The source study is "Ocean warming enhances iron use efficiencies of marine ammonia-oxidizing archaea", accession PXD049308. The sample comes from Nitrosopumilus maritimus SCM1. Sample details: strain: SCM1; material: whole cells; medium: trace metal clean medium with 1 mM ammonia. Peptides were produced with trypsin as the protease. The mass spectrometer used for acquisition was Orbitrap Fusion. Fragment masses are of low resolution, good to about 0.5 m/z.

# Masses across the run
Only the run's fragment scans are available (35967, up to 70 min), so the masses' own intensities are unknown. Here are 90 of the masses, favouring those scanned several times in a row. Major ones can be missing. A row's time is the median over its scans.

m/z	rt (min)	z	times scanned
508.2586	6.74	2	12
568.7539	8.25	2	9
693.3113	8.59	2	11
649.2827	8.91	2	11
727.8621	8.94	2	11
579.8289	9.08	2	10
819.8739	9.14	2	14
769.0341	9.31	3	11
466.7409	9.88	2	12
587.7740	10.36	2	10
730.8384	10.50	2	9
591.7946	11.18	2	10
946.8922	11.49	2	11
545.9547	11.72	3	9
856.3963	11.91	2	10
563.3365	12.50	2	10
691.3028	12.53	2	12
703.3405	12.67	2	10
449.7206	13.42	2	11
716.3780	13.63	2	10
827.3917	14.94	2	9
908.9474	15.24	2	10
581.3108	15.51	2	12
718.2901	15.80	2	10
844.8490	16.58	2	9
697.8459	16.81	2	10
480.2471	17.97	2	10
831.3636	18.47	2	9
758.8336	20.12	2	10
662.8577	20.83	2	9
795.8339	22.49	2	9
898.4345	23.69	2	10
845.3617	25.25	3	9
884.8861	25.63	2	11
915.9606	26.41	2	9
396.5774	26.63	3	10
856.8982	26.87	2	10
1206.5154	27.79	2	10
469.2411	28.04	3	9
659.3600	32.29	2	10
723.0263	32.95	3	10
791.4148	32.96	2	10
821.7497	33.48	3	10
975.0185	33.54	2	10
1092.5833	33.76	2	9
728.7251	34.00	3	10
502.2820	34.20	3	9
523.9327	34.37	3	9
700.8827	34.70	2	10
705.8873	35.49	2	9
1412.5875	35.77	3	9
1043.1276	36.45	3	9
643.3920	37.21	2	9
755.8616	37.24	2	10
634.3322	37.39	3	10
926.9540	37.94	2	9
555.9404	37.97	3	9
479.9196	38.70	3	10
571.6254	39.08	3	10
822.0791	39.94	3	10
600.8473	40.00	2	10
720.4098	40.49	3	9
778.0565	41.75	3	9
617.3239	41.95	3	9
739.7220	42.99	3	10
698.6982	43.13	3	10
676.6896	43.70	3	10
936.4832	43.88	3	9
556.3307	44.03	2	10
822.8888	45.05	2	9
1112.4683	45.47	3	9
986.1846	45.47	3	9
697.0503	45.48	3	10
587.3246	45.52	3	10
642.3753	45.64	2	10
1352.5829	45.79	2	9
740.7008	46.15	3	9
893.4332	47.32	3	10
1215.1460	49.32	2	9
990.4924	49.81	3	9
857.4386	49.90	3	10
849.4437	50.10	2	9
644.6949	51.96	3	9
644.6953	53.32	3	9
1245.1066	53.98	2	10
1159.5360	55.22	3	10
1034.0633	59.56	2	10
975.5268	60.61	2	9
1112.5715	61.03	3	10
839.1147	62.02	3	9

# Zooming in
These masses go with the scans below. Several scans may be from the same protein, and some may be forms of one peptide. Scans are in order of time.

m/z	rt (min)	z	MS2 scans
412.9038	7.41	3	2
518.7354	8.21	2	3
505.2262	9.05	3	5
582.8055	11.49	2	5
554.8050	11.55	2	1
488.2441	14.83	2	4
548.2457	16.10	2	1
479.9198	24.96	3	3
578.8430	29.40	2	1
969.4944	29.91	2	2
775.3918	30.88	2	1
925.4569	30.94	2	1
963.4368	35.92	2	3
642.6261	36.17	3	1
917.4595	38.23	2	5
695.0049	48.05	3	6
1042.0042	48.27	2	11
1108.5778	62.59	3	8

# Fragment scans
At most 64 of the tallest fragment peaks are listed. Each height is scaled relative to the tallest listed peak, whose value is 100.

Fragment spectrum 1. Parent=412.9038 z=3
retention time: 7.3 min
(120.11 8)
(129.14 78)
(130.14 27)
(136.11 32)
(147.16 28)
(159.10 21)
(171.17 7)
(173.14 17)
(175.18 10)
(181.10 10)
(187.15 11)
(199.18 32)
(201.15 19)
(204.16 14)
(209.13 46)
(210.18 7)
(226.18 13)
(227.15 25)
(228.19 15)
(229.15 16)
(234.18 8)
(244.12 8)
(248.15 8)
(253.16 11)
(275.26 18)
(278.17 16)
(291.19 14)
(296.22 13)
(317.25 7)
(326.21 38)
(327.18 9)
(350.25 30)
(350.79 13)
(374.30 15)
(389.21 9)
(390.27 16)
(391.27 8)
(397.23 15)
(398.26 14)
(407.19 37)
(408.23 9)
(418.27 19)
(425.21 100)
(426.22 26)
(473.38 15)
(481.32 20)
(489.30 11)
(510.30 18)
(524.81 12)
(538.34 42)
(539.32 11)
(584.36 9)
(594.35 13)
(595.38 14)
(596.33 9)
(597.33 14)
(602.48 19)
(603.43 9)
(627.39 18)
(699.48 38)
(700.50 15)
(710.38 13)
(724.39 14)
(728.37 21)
Explained peaks:
- y1-H2O, 129.14
- y1, 147.16
- a2, 181.10
- b2, 209.13
- y6(3+), 234.18
- y2, 275.26
- b3-H2O, 278.17
- b3, 296.22
- y6(2+), 350.25
- y3, 374.30
- a4, 397.23
- b4, 425.21
- b4 13C, 426.22
- y4, 473.38
- b5, 538.34
- b5 13C, 539.32
- y5, 602.48
- y5 13C, 603.43
- y6, 699.48
- y6 13C, 700.50
Peptide call: HASEIPEVVKK [secure]
From: Acetolactate synthase (Nmar_1072, A9A4J0)

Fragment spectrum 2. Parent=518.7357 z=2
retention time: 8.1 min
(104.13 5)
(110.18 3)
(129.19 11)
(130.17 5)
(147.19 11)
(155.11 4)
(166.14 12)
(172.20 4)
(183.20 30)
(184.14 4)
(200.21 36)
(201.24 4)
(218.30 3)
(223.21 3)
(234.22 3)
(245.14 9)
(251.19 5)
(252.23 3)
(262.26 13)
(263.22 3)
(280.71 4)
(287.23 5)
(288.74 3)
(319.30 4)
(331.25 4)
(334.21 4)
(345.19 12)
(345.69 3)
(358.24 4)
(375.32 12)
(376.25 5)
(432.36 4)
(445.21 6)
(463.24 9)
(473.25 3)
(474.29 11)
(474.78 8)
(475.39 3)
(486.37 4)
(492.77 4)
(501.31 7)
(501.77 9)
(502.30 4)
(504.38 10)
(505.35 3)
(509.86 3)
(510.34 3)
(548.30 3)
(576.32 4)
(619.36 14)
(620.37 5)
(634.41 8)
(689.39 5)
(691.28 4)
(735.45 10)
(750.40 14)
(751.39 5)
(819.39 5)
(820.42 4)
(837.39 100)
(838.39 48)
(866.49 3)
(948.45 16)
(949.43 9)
Explained peaks:
- immonium M, 104.13
- y1-H2O, 129.19
- y1, 147.19
- a2, 172.20
- b2-NH3, 183.20
- b2, 200.21
- y2-NH3, 245.14
- y2, 262.26
- b3, 287.23
- y3-NH3, 358.24
- y3, 375.32
- y8-H2O(2+), 474.29
- y4-H2O, 486.37
- y4, 504.38
- prec-H2O(2+), 509.86
- y5, 619.36
- y5 13C, 620.37
- y6, 750.40
- y6 13C, 751.39
- y7-H2O, 819.39
- y7, 837.39
- y7 13C, 838.39
- y8-NH3, 948.45
- y8-NH3 13C, 949.43
Peptide call: AQSMDELDK [secure]
From: Acetolactate synthase (Nmar_1072, A9A4J0)

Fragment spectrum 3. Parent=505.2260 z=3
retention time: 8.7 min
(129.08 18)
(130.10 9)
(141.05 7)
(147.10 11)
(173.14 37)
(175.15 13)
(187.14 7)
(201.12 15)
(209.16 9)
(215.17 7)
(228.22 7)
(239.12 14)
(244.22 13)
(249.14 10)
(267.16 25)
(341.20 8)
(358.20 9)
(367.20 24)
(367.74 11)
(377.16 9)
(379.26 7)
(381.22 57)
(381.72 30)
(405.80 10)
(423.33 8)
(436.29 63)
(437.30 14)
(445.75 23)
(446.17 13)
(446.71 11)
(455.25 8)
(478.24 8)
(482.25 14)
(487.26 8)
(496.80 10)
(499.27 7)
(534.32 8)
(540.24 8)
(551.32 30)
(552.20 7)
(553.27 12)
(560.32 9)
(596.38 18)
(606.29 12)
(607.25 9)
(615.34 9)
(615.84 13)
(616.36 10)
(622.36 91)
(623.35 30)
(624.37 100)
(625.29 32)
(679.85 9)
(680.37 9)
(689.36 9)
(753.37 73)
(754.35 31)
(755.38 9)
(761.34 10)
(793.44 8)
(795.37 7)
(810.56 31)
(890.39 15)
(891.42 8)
Explained peaks:
- y1, 175.15
- y2-NH3, 215.17
- a2, 239.12
- b2-H2O, 249.14
- b2, 267.16
- a3, 367.20
- b3-H2O or y7(2+), 377.16
- y3, 379.26
- b7(2+), 381.22
- y4, 436.29
- y4 13C, 437.30
- y8(2+), 445.75
- b4 or b9(2+), 482.25
- prec-H2O(3+), 499.27
- y5-NH3, 534.32
- y5, 551.32
- y5 13C, 552.20
- b5, 553.27
- y11(2+), 560.32
- a6, 596.38
- b6-H2O, 606.29
- y6, 622.36
- y6 13C, 623.35
- b6 or y12(2+), 624.37
- y7, 753.37
- y7 13C, 754.35
- b7, 761.34
- y8, 890.39
- y8 13C, 891.42
Peptide call: HEQSAAHMADGFGR [secure]
From: Acetolactate synthase (Nmar_1072, A9A4J0)

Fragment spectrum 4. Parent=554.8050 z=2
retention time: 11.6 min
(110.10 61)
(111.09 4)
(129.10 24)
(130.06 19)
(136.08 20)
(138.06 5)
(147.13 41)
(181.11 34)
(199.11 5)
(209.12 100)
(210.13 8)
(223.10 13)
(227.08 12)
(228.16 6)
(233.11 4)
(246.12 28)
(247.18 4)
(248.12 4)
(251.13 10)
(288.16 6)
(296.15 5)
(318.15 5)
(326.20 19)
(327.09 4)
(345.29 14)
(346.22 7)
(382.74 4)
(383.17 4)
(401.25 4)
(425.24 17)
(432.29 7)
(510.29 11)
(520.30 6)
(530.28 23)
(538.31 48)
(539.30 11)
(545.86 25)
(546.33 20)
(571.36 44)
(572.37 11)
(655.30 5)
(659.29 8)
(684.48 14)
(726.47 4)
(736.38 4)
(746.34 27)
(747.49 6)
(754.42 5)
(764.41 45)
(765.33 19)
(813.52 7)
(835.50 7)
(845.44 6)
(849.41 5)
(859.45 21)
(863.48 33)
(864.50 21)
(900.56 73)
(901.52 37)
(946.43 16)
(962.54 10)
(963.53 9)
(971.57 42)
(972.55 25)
Relative to scan 1, the neutral mass is about 128.09 Da lighter. The peaks in common include that scan's b2, b3, b4, b5 and y1. Moved by the same mass: that scan's y3 to 246.12 (y2 here), y4 to 345.29 (y3 here), y6 to 571.36 (y5 here).
Explained peaks:
- y1-H2O, 129.10
- y1, 147.13
- a2, 181.11
- b2, 209.12
- y2, 246.12
- b3, 296.15
- y3, 345.29
- b7(2+), 382.74
- b4, 425.24
- b8(2+), 432.29
- a5, 510.29
- b5-H2O, 520.30
- b5, 538.31
- b5 13C, 539.30
- prec-H2O(2+), 545.86
- y5, 571.36
- y5 13C, 572.37
- y6, 684.48
- a7, 736.38
- b7-H2O, 746.34
- b7-H2O 13C, 747.49
- b7, 764.41
- b7 13C, 765.33
- y7, 813.52
- a8, 835.50
- b8-H2O, 845.44
- b8, 863.48
- b8 13C, 864.50
- y8, 900.56
- y8 13C, 901.52
- b9, 962.54
- y9, 971.57
- y9 13C, 972.55
Peptide call: HASEIPEVVK [secure]
From: Acetolactate synthase (Nmar_1072, A9A4J0)

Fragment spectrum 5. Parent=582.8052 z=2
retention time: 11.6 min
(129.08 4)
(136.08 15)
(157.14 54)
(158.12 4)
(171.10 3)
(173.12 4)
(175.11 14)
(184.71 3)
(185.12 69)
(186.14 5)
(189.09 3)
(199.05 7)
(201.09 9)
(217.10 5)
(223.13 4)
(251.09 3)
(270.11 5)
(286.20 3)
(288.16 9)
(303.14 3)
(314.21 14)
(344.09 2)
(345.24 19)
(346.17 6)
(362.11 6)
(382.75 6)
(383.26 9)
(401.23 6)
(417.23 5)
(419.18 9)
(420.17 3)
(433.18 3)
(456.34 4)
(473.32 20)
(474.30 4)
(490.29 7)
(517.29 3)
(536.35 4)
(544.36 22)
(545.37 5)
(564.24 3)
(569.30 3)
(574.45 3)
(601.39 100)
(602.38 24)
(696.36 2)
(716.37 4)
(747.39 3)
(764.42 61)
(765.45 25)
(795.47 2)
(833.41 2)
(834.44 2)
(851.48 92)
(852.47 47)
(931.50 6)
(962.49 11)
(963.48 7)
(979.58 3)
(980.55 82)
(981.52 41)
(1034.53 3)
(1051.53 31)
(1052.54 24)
Explained peaks:
- immonium Y, 136.08
- a2 or y1-H2O, 157.14
- y1, 175.11
- b2, 185.12
- a3, 286.20
- y2, 288.16
- b3, 314.21
- y3, 345.24
- y7(2+), 382.75
- b4-H2O, 383.26
- b4, 401.23
- y4-NH3, 456.34
- y4, 473.32
- y4 13C, 474.30
- y5, 544.36
- y5 13C, 545.37
- b5, 564.24
- y6, 601.39
- y6 13C, 602.38
- y7-NH3, 747.39
- y7, 764.42
- y7 13C, 765.45
- y8-H2O, 833.41
- y8-NH3, 834.44
- y8, 851.48
- y8 13C, 852.47
- y9-H2O or a10, 962.49
- y9, 980.55
- y9 13C, 981.52
- y10-NH3, 1034.53
- y10, 1051.53
- y10 13C, 1052.54
Peptide call: LAESYGAQGIR [secure]
From: Acetolactate synthase (Nmar_1072, A9A4J0)

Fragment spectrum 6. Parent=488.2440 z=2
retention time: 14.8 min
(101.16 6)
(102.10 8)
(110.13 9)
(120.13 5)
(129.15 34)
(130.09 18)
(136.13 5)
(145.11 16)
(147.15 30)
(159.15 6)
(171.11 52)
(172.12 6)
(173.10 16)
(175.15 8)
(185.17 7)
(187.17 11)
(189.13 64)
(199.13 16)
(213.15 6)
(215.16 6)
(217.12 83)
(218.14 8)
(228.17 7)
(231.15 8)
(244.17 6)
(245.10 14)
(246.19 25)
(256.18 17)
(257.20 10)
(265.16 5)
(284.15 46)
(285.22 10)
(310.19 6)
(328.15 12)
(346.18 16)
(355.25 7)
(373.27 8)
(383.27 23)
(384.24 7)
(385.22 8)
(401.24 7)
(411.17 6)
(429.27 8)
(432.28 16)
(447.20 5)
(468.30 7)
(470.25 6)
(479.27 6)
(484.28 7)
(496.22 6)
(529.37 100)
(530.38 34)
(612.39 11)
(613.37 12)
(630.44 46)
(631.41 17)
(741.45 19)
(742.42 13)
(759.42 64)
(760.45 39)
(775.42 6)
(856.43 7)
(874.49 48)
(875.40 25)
Explained peaks:
- y1-H2O, 129.15
- y1, 147.15
- immonium W, 159.15
- a2, 189.13
- b2-H2O, 199.13
- b2, 217.12
- y2-H2O, 228.17
- y2, 246.19
- y4(2+), 265.16
- b3-H2O, 328.15
- b3, 346.18
- y3, 432.28
- b4, 447.20
- prec-H2O(2+), 479.27
- y4, 529.37
- y4 13C, 530.38
- y5-H2O, 612.39
- y5-NH3, 613.37
- y5, 630.44
- y5 13C, 631.41
- y6-H2O, 741.45
- y6, 759.42
- y6 13C, 760.45
- y7-H2O, 856.43
- y7, 874.49
- y7 13C, 875.40
Peptide call: TDETPWVK [secure]
From: Acetolactate synthase (Nmar_1072, A9A4J0)

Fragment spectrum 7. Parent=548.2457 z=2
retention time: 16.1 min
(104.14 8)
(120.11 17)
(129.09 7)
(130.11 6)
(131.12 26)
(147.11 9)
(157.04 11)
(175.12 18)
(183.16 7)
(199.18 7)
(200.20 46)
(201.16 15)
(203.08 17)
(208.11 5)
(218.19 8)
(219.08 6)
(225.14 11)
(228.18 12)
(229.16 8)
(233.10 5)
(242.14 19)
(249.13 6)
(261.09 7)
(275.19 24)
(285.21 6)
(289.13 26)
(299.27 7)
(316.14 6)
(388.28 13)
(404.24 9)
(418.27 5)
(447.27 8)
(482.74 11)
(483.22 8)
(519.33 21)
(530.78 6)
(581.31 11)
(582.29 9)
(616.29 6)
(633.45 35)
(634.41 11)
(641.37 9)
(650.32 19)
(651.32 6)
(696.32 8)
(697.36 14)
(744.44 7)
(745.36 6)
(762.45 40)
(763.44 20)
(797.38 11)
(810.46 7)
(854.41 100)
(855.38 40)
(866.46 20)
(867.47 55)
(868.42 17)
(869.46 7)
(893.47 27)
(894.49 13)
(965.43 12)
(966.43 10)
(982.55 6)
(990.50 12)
Explained peaks:
- immonium M, 104.14
- y1-H2O, 129.09
- y1, 147.11
- a2, 175.12
- y2-H2O, 200.20
- b2, 203.08
- y2, 218.19
- y3, 275.19
- b3-H2O, 316.14
- y4, 388.28
- y8(2+), 447.27
- y5, 519.33
- y6-NH3, 616.29
- y6, 633.45
- y6 13C, 634.41
- y7-H2O, 744.44
- y7, 762.45
- y7 13C, 763.44
- y8, 893.47
- y8 13C, 894.49
- y9-H2O, 990.50
Peptide call: SDMENMIGAK [secure]
From: Acetolactate synthase (Nmar_1072, A9A4J0)

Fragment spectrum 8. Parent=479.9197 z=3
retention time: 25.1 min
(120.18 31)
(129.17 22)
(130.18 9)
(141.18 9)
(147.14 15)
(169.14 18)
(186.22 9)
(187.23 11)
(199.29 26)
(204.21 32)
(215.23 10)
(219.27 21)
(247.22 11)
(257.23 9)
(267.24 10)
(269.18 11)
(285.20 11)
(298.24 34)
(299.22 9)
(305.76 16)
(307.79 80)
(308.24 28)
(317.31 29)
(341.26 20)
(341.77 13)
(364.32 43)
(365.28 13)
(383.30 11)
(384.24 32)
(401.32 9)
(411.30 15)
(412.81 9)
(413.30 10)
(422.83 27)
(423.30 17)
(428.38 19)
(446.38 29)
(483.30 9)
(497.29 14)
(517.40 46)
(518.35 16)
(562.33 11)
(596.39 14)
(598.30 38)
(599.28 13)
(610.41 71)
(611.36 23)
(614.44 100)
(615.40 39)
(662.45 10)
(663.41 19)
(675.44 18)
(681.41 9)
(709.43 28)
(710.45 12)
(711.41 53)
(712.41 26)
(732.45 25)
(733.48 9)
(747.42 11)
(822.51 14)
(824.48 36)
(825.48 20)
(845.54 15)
Explained peaks:
- y1-H2O, 129.17
- y1, 147.14
- y2-H2O, 186.22
- y2-NH3, 187.23
- a2, 199.29
- y2, 204.21
- b5(2+), 305.76
- y6(2+), 307.79
- y3, 317.31
- b3, 364.32
- b7(2+), 412.81
- y4-H2O, 428.38
- y4, 446.38
- y5, 517.40
- y5 13C, 518.35
- b5, 610.41
- b5 13C, 611.36
- y6, 614.44
- y6 13C, 615.40
- b6, 709.43
- b6 13C, 710.45
- b7, 824.48
- b7 13C, 825.48
Peptide call: IIHMDVDPAEIGK [secure]
From: Acetolactate synthase (Nmar_1072, A9A4J0)

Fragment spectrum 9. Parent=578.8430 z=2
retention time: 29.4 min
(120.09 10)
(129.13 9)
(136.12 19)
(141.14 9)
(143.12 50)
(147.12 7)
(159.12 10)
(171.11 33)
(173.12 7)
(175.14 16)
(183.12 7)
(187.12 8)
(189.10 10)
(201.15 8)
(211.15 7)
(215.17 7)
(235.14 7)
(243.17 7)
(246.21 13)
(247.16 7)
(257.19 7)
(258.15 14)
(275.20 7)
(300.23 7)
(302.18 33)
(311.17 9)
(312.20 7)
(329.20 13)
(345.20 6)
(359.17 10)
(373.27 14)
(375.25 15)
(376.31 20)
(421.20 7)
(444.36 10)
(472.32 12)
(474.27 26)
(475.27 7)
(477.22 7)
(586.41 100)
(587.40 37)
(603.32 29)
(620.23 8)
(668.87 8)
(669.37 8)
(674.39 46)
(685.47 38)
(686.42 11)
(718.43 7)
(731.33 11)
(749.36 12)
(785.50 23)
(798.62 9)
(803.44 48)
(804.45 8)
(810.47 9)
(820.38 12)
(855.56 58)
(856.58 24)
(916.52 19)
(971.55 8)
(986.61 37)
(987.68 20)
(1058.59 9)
Explained peaks:
- y1-H2O, 129.13
- a2, 143.12
- y1, 147.12
- b2, 171.11
- y2-NH3, 187.12
- y3-H2O, 257.19
- y3-NH3, 258.15
- y3, 275.20
- b3, 302.18
- b4, 359.17
- y4, 376.31
- a5, 444.36
- b5, 472.32
- y6, 586.41
- y6 13C, 587.40
- y7, 685.47
- y7 13C, 686.42
- y8, 798.62
- y9, 855.56
- y9 13C, 856.58
- y10, 986.61
- y10 13C, 987.68
Peptide call: AVMGLVPITAGK [secure]
From: ABC transporter related (Nmar_0329, A9A441)

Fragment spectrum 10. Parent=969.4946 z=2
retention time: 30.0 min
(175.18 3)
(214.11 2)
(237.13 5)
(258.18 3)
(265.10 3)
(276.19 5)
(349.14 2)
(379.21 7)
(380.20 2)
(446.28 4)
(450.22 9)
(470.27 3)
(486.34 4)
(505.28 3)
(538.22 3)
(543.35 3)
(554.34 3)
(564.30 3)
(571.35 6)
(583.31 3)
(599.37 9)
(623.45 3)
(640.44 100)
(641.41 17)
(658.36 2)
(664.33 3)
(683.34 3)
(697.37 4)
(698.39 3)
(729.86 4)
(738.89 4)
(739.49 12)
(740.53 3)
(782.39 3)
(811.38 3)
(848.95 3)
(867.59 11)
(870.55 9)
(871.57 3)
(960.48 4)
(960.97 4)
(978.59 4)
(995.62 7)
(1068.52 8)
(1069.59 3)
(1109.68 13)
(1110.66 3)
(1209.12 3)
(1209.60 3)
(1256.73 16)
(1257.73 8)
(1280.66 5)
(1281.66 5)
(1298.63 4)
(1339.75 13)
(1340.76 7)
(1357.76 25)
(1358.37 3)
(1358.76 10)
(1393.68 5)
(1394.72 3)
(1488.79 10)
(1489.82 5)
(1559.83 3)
Explained peaks:
- a2, 214.11
- y2-H2O, 258.18
- y2, 276.19
- y4, 446.28
- a5, 571.35
- b5, 599.37
- y6-H2O, 640.44
- y6, 658.36
- y13(2+), 738.89
- y15(2+), 848.95
- y8, 870.55
- y8 13C, 871.57
- b9, 1068.52
- b9 13C, 1069.59
- b11, 1280.66
- y12, 1339.75
- y12 13C, 1340.76
- b12, 1393.68
- b12 13C, 1394.72
Peptide call: IQGYHPWADPDIVAVEK [secure]
From: Acetolactate synthase (Nmar_1072, A9A4J0)

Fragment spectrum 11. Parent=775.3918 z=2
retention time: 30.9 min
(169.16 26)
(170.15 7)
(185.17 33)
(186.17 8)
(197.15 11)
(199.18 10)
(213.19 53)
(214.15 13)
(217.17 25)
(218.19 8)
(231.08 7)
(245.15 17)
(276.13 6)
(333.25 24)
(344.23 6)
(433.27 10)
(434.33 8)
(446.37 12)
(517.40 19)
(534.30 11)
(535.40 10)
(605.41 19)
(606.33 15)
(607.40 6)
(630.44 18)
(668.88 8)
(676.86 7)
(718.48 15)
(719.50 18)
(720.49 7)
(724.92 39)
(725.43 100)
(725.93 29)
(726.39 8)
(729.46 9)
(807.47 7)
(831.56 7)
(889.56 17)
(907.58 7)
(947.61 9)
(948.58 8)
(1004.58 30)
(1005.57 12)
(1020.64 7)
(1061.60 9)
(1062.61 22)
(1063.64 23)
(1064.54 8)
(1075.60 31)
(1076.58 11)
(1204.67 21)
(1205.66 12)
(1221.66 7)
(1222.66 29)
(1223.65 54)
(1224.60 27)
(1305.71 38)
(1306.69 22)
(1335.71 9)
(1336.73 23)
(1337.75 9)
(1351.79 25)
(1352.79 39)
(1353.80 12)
Explained peaks:
- a2, 217.17
- b2, 245.15
- y2, 276.13
- y3, 333.25
- y4, 446.37
- y5, 517.40
- y6, 630.44
- y7, 729.46
- y8, 889.56
- y9, 1004.58
- y9 13C, 1005.57
- y10, 1075.60
- y10 13C, 1076.58
- y11, 1204.67
- y11 13C, 1205.66
- y12, 1305.71
- y12 13C, 1306.69
Peptide call: IMTEADC(+57.02)VLAIGTR [secure]
From: Acetolactate synthase (Nmar_1072, A9A4J0)

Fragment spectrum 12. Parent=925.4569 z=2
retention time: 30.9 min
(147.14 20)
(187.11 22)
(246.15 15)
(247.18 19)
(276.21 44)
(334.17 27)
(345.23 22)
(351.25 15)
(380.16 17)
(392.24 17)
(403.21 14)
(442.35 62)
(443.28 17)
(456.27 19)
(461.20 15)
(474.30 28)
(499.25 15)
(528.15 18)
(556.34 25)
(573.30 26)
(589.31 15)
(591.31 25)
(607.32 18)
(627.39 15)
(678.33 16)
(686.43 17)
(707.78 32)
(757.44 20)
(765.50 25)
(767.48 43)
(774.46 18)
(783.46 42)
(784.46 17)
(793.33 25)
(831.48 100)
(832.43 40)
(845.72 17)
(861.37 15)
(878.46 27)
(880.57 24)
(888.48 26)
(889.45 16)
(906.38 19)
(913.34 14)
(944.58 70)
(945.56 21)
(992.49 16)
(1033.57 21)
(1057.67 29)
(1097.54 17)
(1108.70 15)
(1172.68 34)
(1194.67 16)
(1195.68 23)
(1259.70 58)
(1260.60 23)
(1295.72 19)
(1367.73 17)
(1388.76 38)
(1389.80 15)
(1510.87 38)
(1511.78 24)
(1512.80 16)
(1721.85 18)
Explained peaks:
- y1, 147.14
- b2, 187.11
- y2, 246.15
- b3, 334.17
- y3, 345.23
- y4, 442.35
- y4 13C, 443.28
- y5, 556.34
- b5-H2O, 573.30
- b5, 591.31
- y6, 627.39
- b6, 678.33
- y7-NH3, 757.44
- y7, 774.46
- b7, 793.33
- y8, 831.48
- y8 13C, 832.43
- a8, 878.46
- b8-H2O, 888.48
- b8-H2O 13C, 889.45
- b8, 906.38
- y9, 944.58
- y9 13C, 945.56
- y10, 1057.67
- y11, 1172.68
- y12, 1259.70
- y12 13C, 1260.60
- y13, 1388.76
- y13 13C, 1389.80
Peptide call: DAFQESDIIGM(+15.99)ANPVVK [secure]
From: Acetolactate synthase (Nmar_1072, A9A4J0)

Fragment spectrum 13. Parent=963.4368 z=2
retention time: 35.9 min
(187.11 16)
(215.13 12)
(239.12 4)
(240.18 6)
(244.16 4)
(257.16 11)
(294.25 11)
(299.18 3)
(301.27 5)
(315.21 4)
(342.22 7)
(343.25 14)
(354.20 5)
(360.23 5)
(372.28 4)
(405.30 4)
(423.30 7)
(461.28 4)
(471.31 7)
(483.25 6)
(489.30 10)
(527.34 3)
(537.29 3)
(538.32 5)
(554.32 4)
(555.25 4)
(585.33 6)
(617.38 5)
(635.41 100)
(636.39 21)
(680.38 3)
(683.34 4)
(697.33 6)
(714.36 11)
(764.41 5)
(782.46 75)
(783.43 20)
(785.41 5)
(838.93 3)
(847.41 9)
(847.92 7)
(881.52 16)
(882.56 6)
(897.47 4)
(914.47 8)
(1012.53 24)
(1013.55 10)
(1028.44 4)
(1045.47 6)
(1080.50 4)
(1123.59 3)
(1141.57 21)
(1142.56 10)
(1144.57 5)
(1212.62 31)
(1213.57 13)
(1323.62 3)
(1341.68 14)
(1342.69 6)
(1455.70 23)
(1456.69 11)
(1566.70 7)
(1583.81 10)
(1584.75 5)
Explained peaks:
- a2, 187.11
- b2, 215.13
- y2, 294.25
- a3, 315.21
- b3, 343.25
- y3-H2O, 405.30
- y3, 423.30
- b4, 471.31
- y4, 538.32
- b5, 585.33
- y5-H2O, 617.38
- y5, 635.41
- y5 13C, 636.39
- b6-NH3, 697.33
- b6, 714.36
- y6-H2O, 764.41
- y6, 782.46
- y6 13C, 783.43
- b7, 785.41
- y14-H2O(2+), 847.41
- y7, 881.52
- y7 13C, 882.56
- b8-NH3, 897.47
- b8, 914.47
- y8, 1012.53
- y8 13C, 1013.55
- b9-NH3, 1028.44
- b9, 1045.47
- y9-H2O, 1123.59
- y9, 1141.57
- y9 13C, 1142.56
- b10, 1144.57
- y10, 1212.62
- y10 13C, 1213.57
- y11-H2O, 1323.62
- y11, 1341.68
- y11 13C, 1342.69
- y12, 1455.70
- y12 13C, 1456.69
- y13-NH3, 1566.70
- y13, 1583.81
- y13 13C, 1584.75
Peptide call: DVQQNEAEMVFPDEFK [secure]
From: Acetolactate synthase (Nmar_1072, A9A4J0)

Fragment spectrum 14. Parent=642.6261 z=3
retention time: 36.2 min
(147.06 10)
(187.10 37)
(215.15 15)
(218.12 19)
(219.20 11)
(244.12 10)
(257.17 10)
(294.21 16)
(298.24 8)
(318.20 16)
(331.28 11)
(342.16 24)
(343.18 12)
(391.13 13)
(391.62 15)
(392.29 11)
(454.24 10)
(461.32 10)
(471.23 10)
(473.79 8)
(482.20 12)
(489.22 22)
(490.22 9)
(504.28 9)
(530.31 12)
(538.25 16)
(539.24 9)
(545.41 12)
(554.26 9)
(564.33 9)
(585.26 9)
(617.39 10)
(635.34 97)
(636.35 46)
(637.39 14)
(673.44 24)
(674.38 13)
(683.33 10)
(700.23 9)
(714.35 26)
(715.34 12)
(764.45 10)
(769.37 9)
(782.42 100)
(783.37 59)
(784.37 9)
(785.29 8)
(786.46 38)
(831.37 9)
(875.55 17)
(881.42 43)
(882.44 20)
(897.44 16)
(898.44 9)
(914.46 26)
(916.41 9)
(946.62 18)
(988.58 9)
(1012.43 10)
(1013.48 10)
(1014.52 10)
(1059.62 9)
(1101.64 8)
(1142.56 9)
The same neutral mass as scan 13, in a different charge state and at about the same time. The peaks in common include that scan's b6, b8, y2, y4, y5, y6, y7 and y8.
Explained peaks:
- y1, 147.06
- a2, 187.10
- b2, 215.15
- y2, 294.21
- y5(2+), 318.20
- b4-NH3, 454.24
- b4, 471.23
- y4, 538.25
- b5, 585.26
- y5, 635.34
- y5 13C, 636.35
- b6, 714.35
- b6 13C, 715.34
- y6, 782.42
- y6 13C, 783.37
- y7, 881.42
- y7 13C, 882.44
- b8, 914.46
- y8, 1012.43
Peptide call: DVQQNEAEMVFPDEFK [secure]
From: Acetolactate synthase (Nmar_1072, A9A4J0)

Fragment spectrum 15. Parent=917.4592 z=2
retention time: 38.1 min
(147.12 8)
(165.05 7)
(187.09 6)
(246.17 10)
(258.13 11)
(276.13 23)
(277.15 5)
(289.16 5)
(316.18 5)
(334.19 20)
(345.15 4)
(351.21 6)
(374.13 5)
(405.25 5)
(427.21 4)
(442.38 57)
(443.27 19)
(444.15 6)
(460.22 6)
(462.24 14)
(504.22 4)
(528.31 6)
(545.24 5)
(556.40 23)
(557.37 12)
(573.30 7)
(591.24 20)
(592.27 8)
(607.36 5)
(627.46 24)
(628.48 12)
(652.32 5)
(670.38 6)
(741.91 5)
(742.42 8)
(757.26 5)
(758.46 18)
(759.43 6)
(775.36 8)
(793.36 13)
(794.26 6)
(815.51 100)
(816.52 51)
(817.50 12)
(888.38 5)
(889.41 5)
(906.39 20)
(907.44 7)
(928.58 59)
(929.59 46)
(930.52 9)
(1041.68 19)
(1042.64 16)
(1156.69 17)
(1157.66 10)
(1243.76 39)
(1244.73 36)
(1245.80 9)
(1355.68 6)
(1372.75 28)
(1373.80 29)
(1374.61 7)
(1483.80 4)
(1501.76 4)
Relative to scan 12, this peptide measures about 16.00 Da lighter. Shared peaks include scan 12's b7, b8, y1, y2, y3, y4, y5 and y6. Shifted by that mass: that scan's y7 to 758.46, y8 to 815.51, y9 to 928.58, y10 to 1041.68, y11 to 1156.69.
Explained peaks:
- y1, 147.12
- b2, 187.09
- y2, 246.17
- b3-H2O, 316.18
- b3, 334.19
- y3, 345.15
- y4, 442.38
- y4 13C, 443.27
- b4, 462.24
- y5, 556.40
- b5-H2O, 573.30
- b5, 591.24
- b5 13C, 592.27
- y6, 627.46
- y6 13C, 628.48
- y14-H2O(2+), 741.91
- y7, 758.46
- y7 13C, 759.43
- b7-H2O, 775.36
- b7, 793.36
- b7 13C, 794.26
- y8, 815.51
- y8 13C, 816.52
- b8-H2O, 888.38
- b8, 906.39
- b8 13C, 907.44
- y9, 928.58
- y10, 1041.68
- y10 13C, 1042.64
- y11, 1156.69
- y11 13C, 1157.66
- y12, 1243.76
- y12 13C, 1244.73
- y13-NH3, 1355.68
- y13, 1372.75
- y13 13C, 1373.80
- y14-NH3, 1483.80
Peptide call: DAFQESDIIGMANPVVK [secure]
From: Acetolactate synthase (Nmar_1072, A9A4J0)

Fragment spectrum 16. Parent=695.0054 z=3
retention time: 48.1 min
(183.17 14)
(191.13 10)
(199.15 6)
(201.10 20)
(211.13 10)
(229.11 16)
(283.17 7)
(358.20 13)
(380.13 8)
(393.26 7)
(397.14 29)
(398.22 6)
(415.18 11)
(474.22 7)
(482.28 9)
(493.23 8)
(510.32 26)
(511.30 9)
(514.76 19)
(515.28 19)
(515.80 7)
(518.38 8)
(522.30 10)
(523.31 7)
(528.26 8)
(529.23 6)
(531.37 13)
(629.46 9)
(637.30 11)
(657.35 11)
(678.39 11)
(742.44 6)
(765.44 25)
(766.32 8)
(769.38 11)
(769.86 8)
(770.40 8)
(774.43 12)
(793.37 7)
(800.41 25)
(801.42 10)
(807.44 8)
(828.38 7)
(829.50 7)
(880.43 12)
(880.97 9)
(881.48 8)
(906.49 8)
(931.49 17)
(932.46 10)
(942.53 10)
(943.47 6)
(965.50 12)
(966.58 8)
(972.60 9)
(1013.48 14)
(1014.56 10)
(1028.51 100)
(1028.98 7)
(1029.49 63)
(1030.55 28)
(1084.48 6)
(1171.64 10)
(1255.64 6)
Explained peaks:
- a2, 201.10
- b2-H2O, 211.13
- b2, 229.11
- b3-H2O, 358.20
- y3, 393.26
- b4-H2O or b9(2+), 415.18
- y8(2+), 514.76
- a5, 518.38
- y4, 522.30
- y5, 637.30
- y14(2+), 769.38
- y6, 800.41
- y6 13C, 801.42
- b9, 828.38
- y7, 931.49
- y7 13C, 932.46
- b10, 942.53
- b10 13C, 943.47
- y8, 1028.51
- y10, 1255.64
Peptide call: EVFGLPGGANLPMYDEFAR [secure]
From: Acetolactate synthase (Nmar_1072, A9A4J0)

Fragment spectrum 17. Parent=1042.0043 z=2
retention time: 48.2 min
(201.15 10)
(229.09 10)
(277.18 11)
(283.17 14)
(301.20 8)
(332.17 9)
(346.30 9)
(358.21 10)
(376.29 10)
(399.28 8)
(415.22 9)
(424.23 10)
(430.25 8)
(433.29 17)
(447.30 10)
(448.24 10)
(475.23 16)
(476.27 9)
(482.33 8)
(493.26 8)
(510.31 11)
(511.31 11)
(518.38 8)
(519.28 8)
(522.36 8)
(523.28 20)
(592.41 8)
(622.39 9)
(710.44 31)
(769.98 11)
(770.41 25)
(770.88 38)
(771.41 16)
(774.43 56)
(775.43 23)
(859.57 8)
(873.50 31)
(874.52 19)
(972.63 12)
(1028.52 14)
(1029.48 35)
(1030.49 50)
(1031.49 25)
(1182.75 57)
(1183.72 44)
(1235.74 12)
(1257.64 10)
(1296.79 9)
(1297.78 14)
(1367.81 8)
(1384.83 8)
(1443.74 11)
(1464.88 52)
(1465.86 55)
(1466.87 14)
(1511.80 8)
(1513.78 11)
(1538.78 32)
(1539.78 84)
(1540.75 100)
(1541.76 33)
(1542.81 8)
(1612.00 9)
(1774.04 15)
The same neutral mass as scan 16, at another charge and at about the same time. Recurring here: that scan's b2, y4 and y8.
Explained peaks:
- a2, 201.15
- b2, 229.09
- b3-H2O, 358.21
- b3 or y3-NH3, 376.29
- b4-H2O, 415.22
- b4, 433.29
- a5, 518.38
- y4, 522.36
- y8, 1028.52
Peptide call: EVFGLPGGANLPMYDEFAR [probable]
From: Acetolactate synthase (Nmar_1072, A9A4J0)

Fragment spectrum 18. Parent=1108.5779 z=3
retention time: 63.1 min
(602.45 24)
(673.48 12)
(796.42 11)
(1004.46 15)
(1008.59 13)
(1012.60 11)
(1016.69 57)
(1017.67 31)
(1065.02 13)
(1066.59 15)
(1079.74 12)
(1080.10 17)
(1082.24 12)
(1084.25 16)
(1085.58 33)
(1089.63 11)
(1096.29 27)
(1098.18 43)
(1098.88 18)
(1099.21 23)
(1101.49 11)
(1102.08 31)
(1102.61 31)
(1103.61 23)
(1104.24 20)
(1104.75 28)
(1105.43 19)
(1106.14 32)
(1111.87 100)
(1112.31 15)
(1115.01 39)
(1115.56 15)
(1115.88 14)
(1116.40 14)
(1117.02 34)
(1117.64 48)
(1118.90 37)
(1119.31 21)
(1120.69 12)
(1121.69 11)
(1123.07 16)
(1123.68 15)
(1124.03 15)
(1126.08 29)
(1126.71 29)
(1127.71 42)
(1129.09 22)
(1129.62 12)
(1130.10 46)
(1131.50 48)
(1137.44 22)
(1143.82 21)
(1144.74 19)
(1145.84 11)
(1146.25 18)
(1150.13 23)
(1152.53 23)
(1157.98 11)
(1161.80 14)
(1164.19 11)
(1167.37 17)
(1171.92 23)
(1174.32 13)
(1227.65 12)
Explained peaks:
- y6, 602.45
- y7, 673.48
- y19(2+), 1012.60
- y10, 1016.69
- y10 13C, 1017.67
- b21(2+), 1098.18
- prec-H2O(3+), 1102.61
- y21(2+), 1126.71
- y11, 1129.62
Peptide call: DALSSDVATVIDIPIDPEEDVLPFVAPGTSLK [uncertain]
From: Acetolactate synthase (Nmar_1072, A9A4J0), if the peptide is right

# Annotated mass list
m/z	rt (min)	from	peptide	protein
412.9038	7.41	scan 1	HASEIPEVVKK	Acetolactate synthase (A9A4J0)
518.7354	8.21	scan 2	AQSMDELDK	Acetolactate synthase (A9A4J0)
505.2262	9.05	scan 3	HEQSAAHMADGFGR	Acetolactate synthase (A9A4J0)
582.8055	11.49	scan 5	LAESYGAQGIR	Acetolactate synthase (A9A4J0)
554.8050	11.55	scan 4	HASEIPEVVK	Acetolactate synthase (A9A4J0)
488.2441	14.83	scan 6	TDETPWVK	Acetolactate synthase (A9A4J0)
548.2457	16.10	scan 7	SDMENMIGAK	Acetolactate synthase (A9A4J0)
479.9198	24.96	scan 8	IIHMDVDPAEIGK	Acetolactate synthase (A9A4J0)
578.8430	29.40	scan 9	AVMGLVPITAGK	ABC transporter related (A9A441)
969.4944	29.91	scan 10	IQGYHPWADPDIVAVEK	Acetolactate synthase (A9A4J0)
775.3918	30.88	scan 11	IMTEADC(+57.02)VLAIGTR	Acetolactate synthase (A9A4J0)
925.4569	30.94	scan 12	DAFQESDIIGM(+15.99)ANPVVK	Acetolactate synthase (A9A4J0)
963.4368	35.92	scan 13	DVQQNEAEMVFPDEFK	Acetolactate synthase (A9A4J0)
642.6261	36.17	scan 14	DVQQNEAEMVFPDEFK	Acetolactate synthase (A9A4J0)
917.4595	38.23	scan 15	DAFQESDIIGMANPVVK	Acetolactate synthase (A9A4J0)
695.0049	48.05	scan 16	EVFGLPGGANLPMYDEFAR	Acetolactate synthase (A9A4J0)
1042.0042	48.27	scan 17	EVFGLPGGANLPMYDEFAR	Acetolactate synthase (A9A4J0)
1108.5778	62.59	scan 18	DALSSDVATVIDIPIDPEEDVLPFVAPGTSLK (uncertain)	Acetolactate synthase (A9A4J0), if the peptide is right

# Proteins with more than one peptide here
- Scans 1, 2, 3, 4, 5, 6, 7, 8, 10, 11, 12, 13, 14, 15, 16 and 17: 13 peptides of Acetolactate synthase (Nmar_1072, A9A4J0). These scans cover residues 2-11, 24-42, 52-65, 113-129, 136-146, 166-198, 269-282, 300-312, 343-350 and 506-525 of its 566 residues. Scan 18 may belong here too.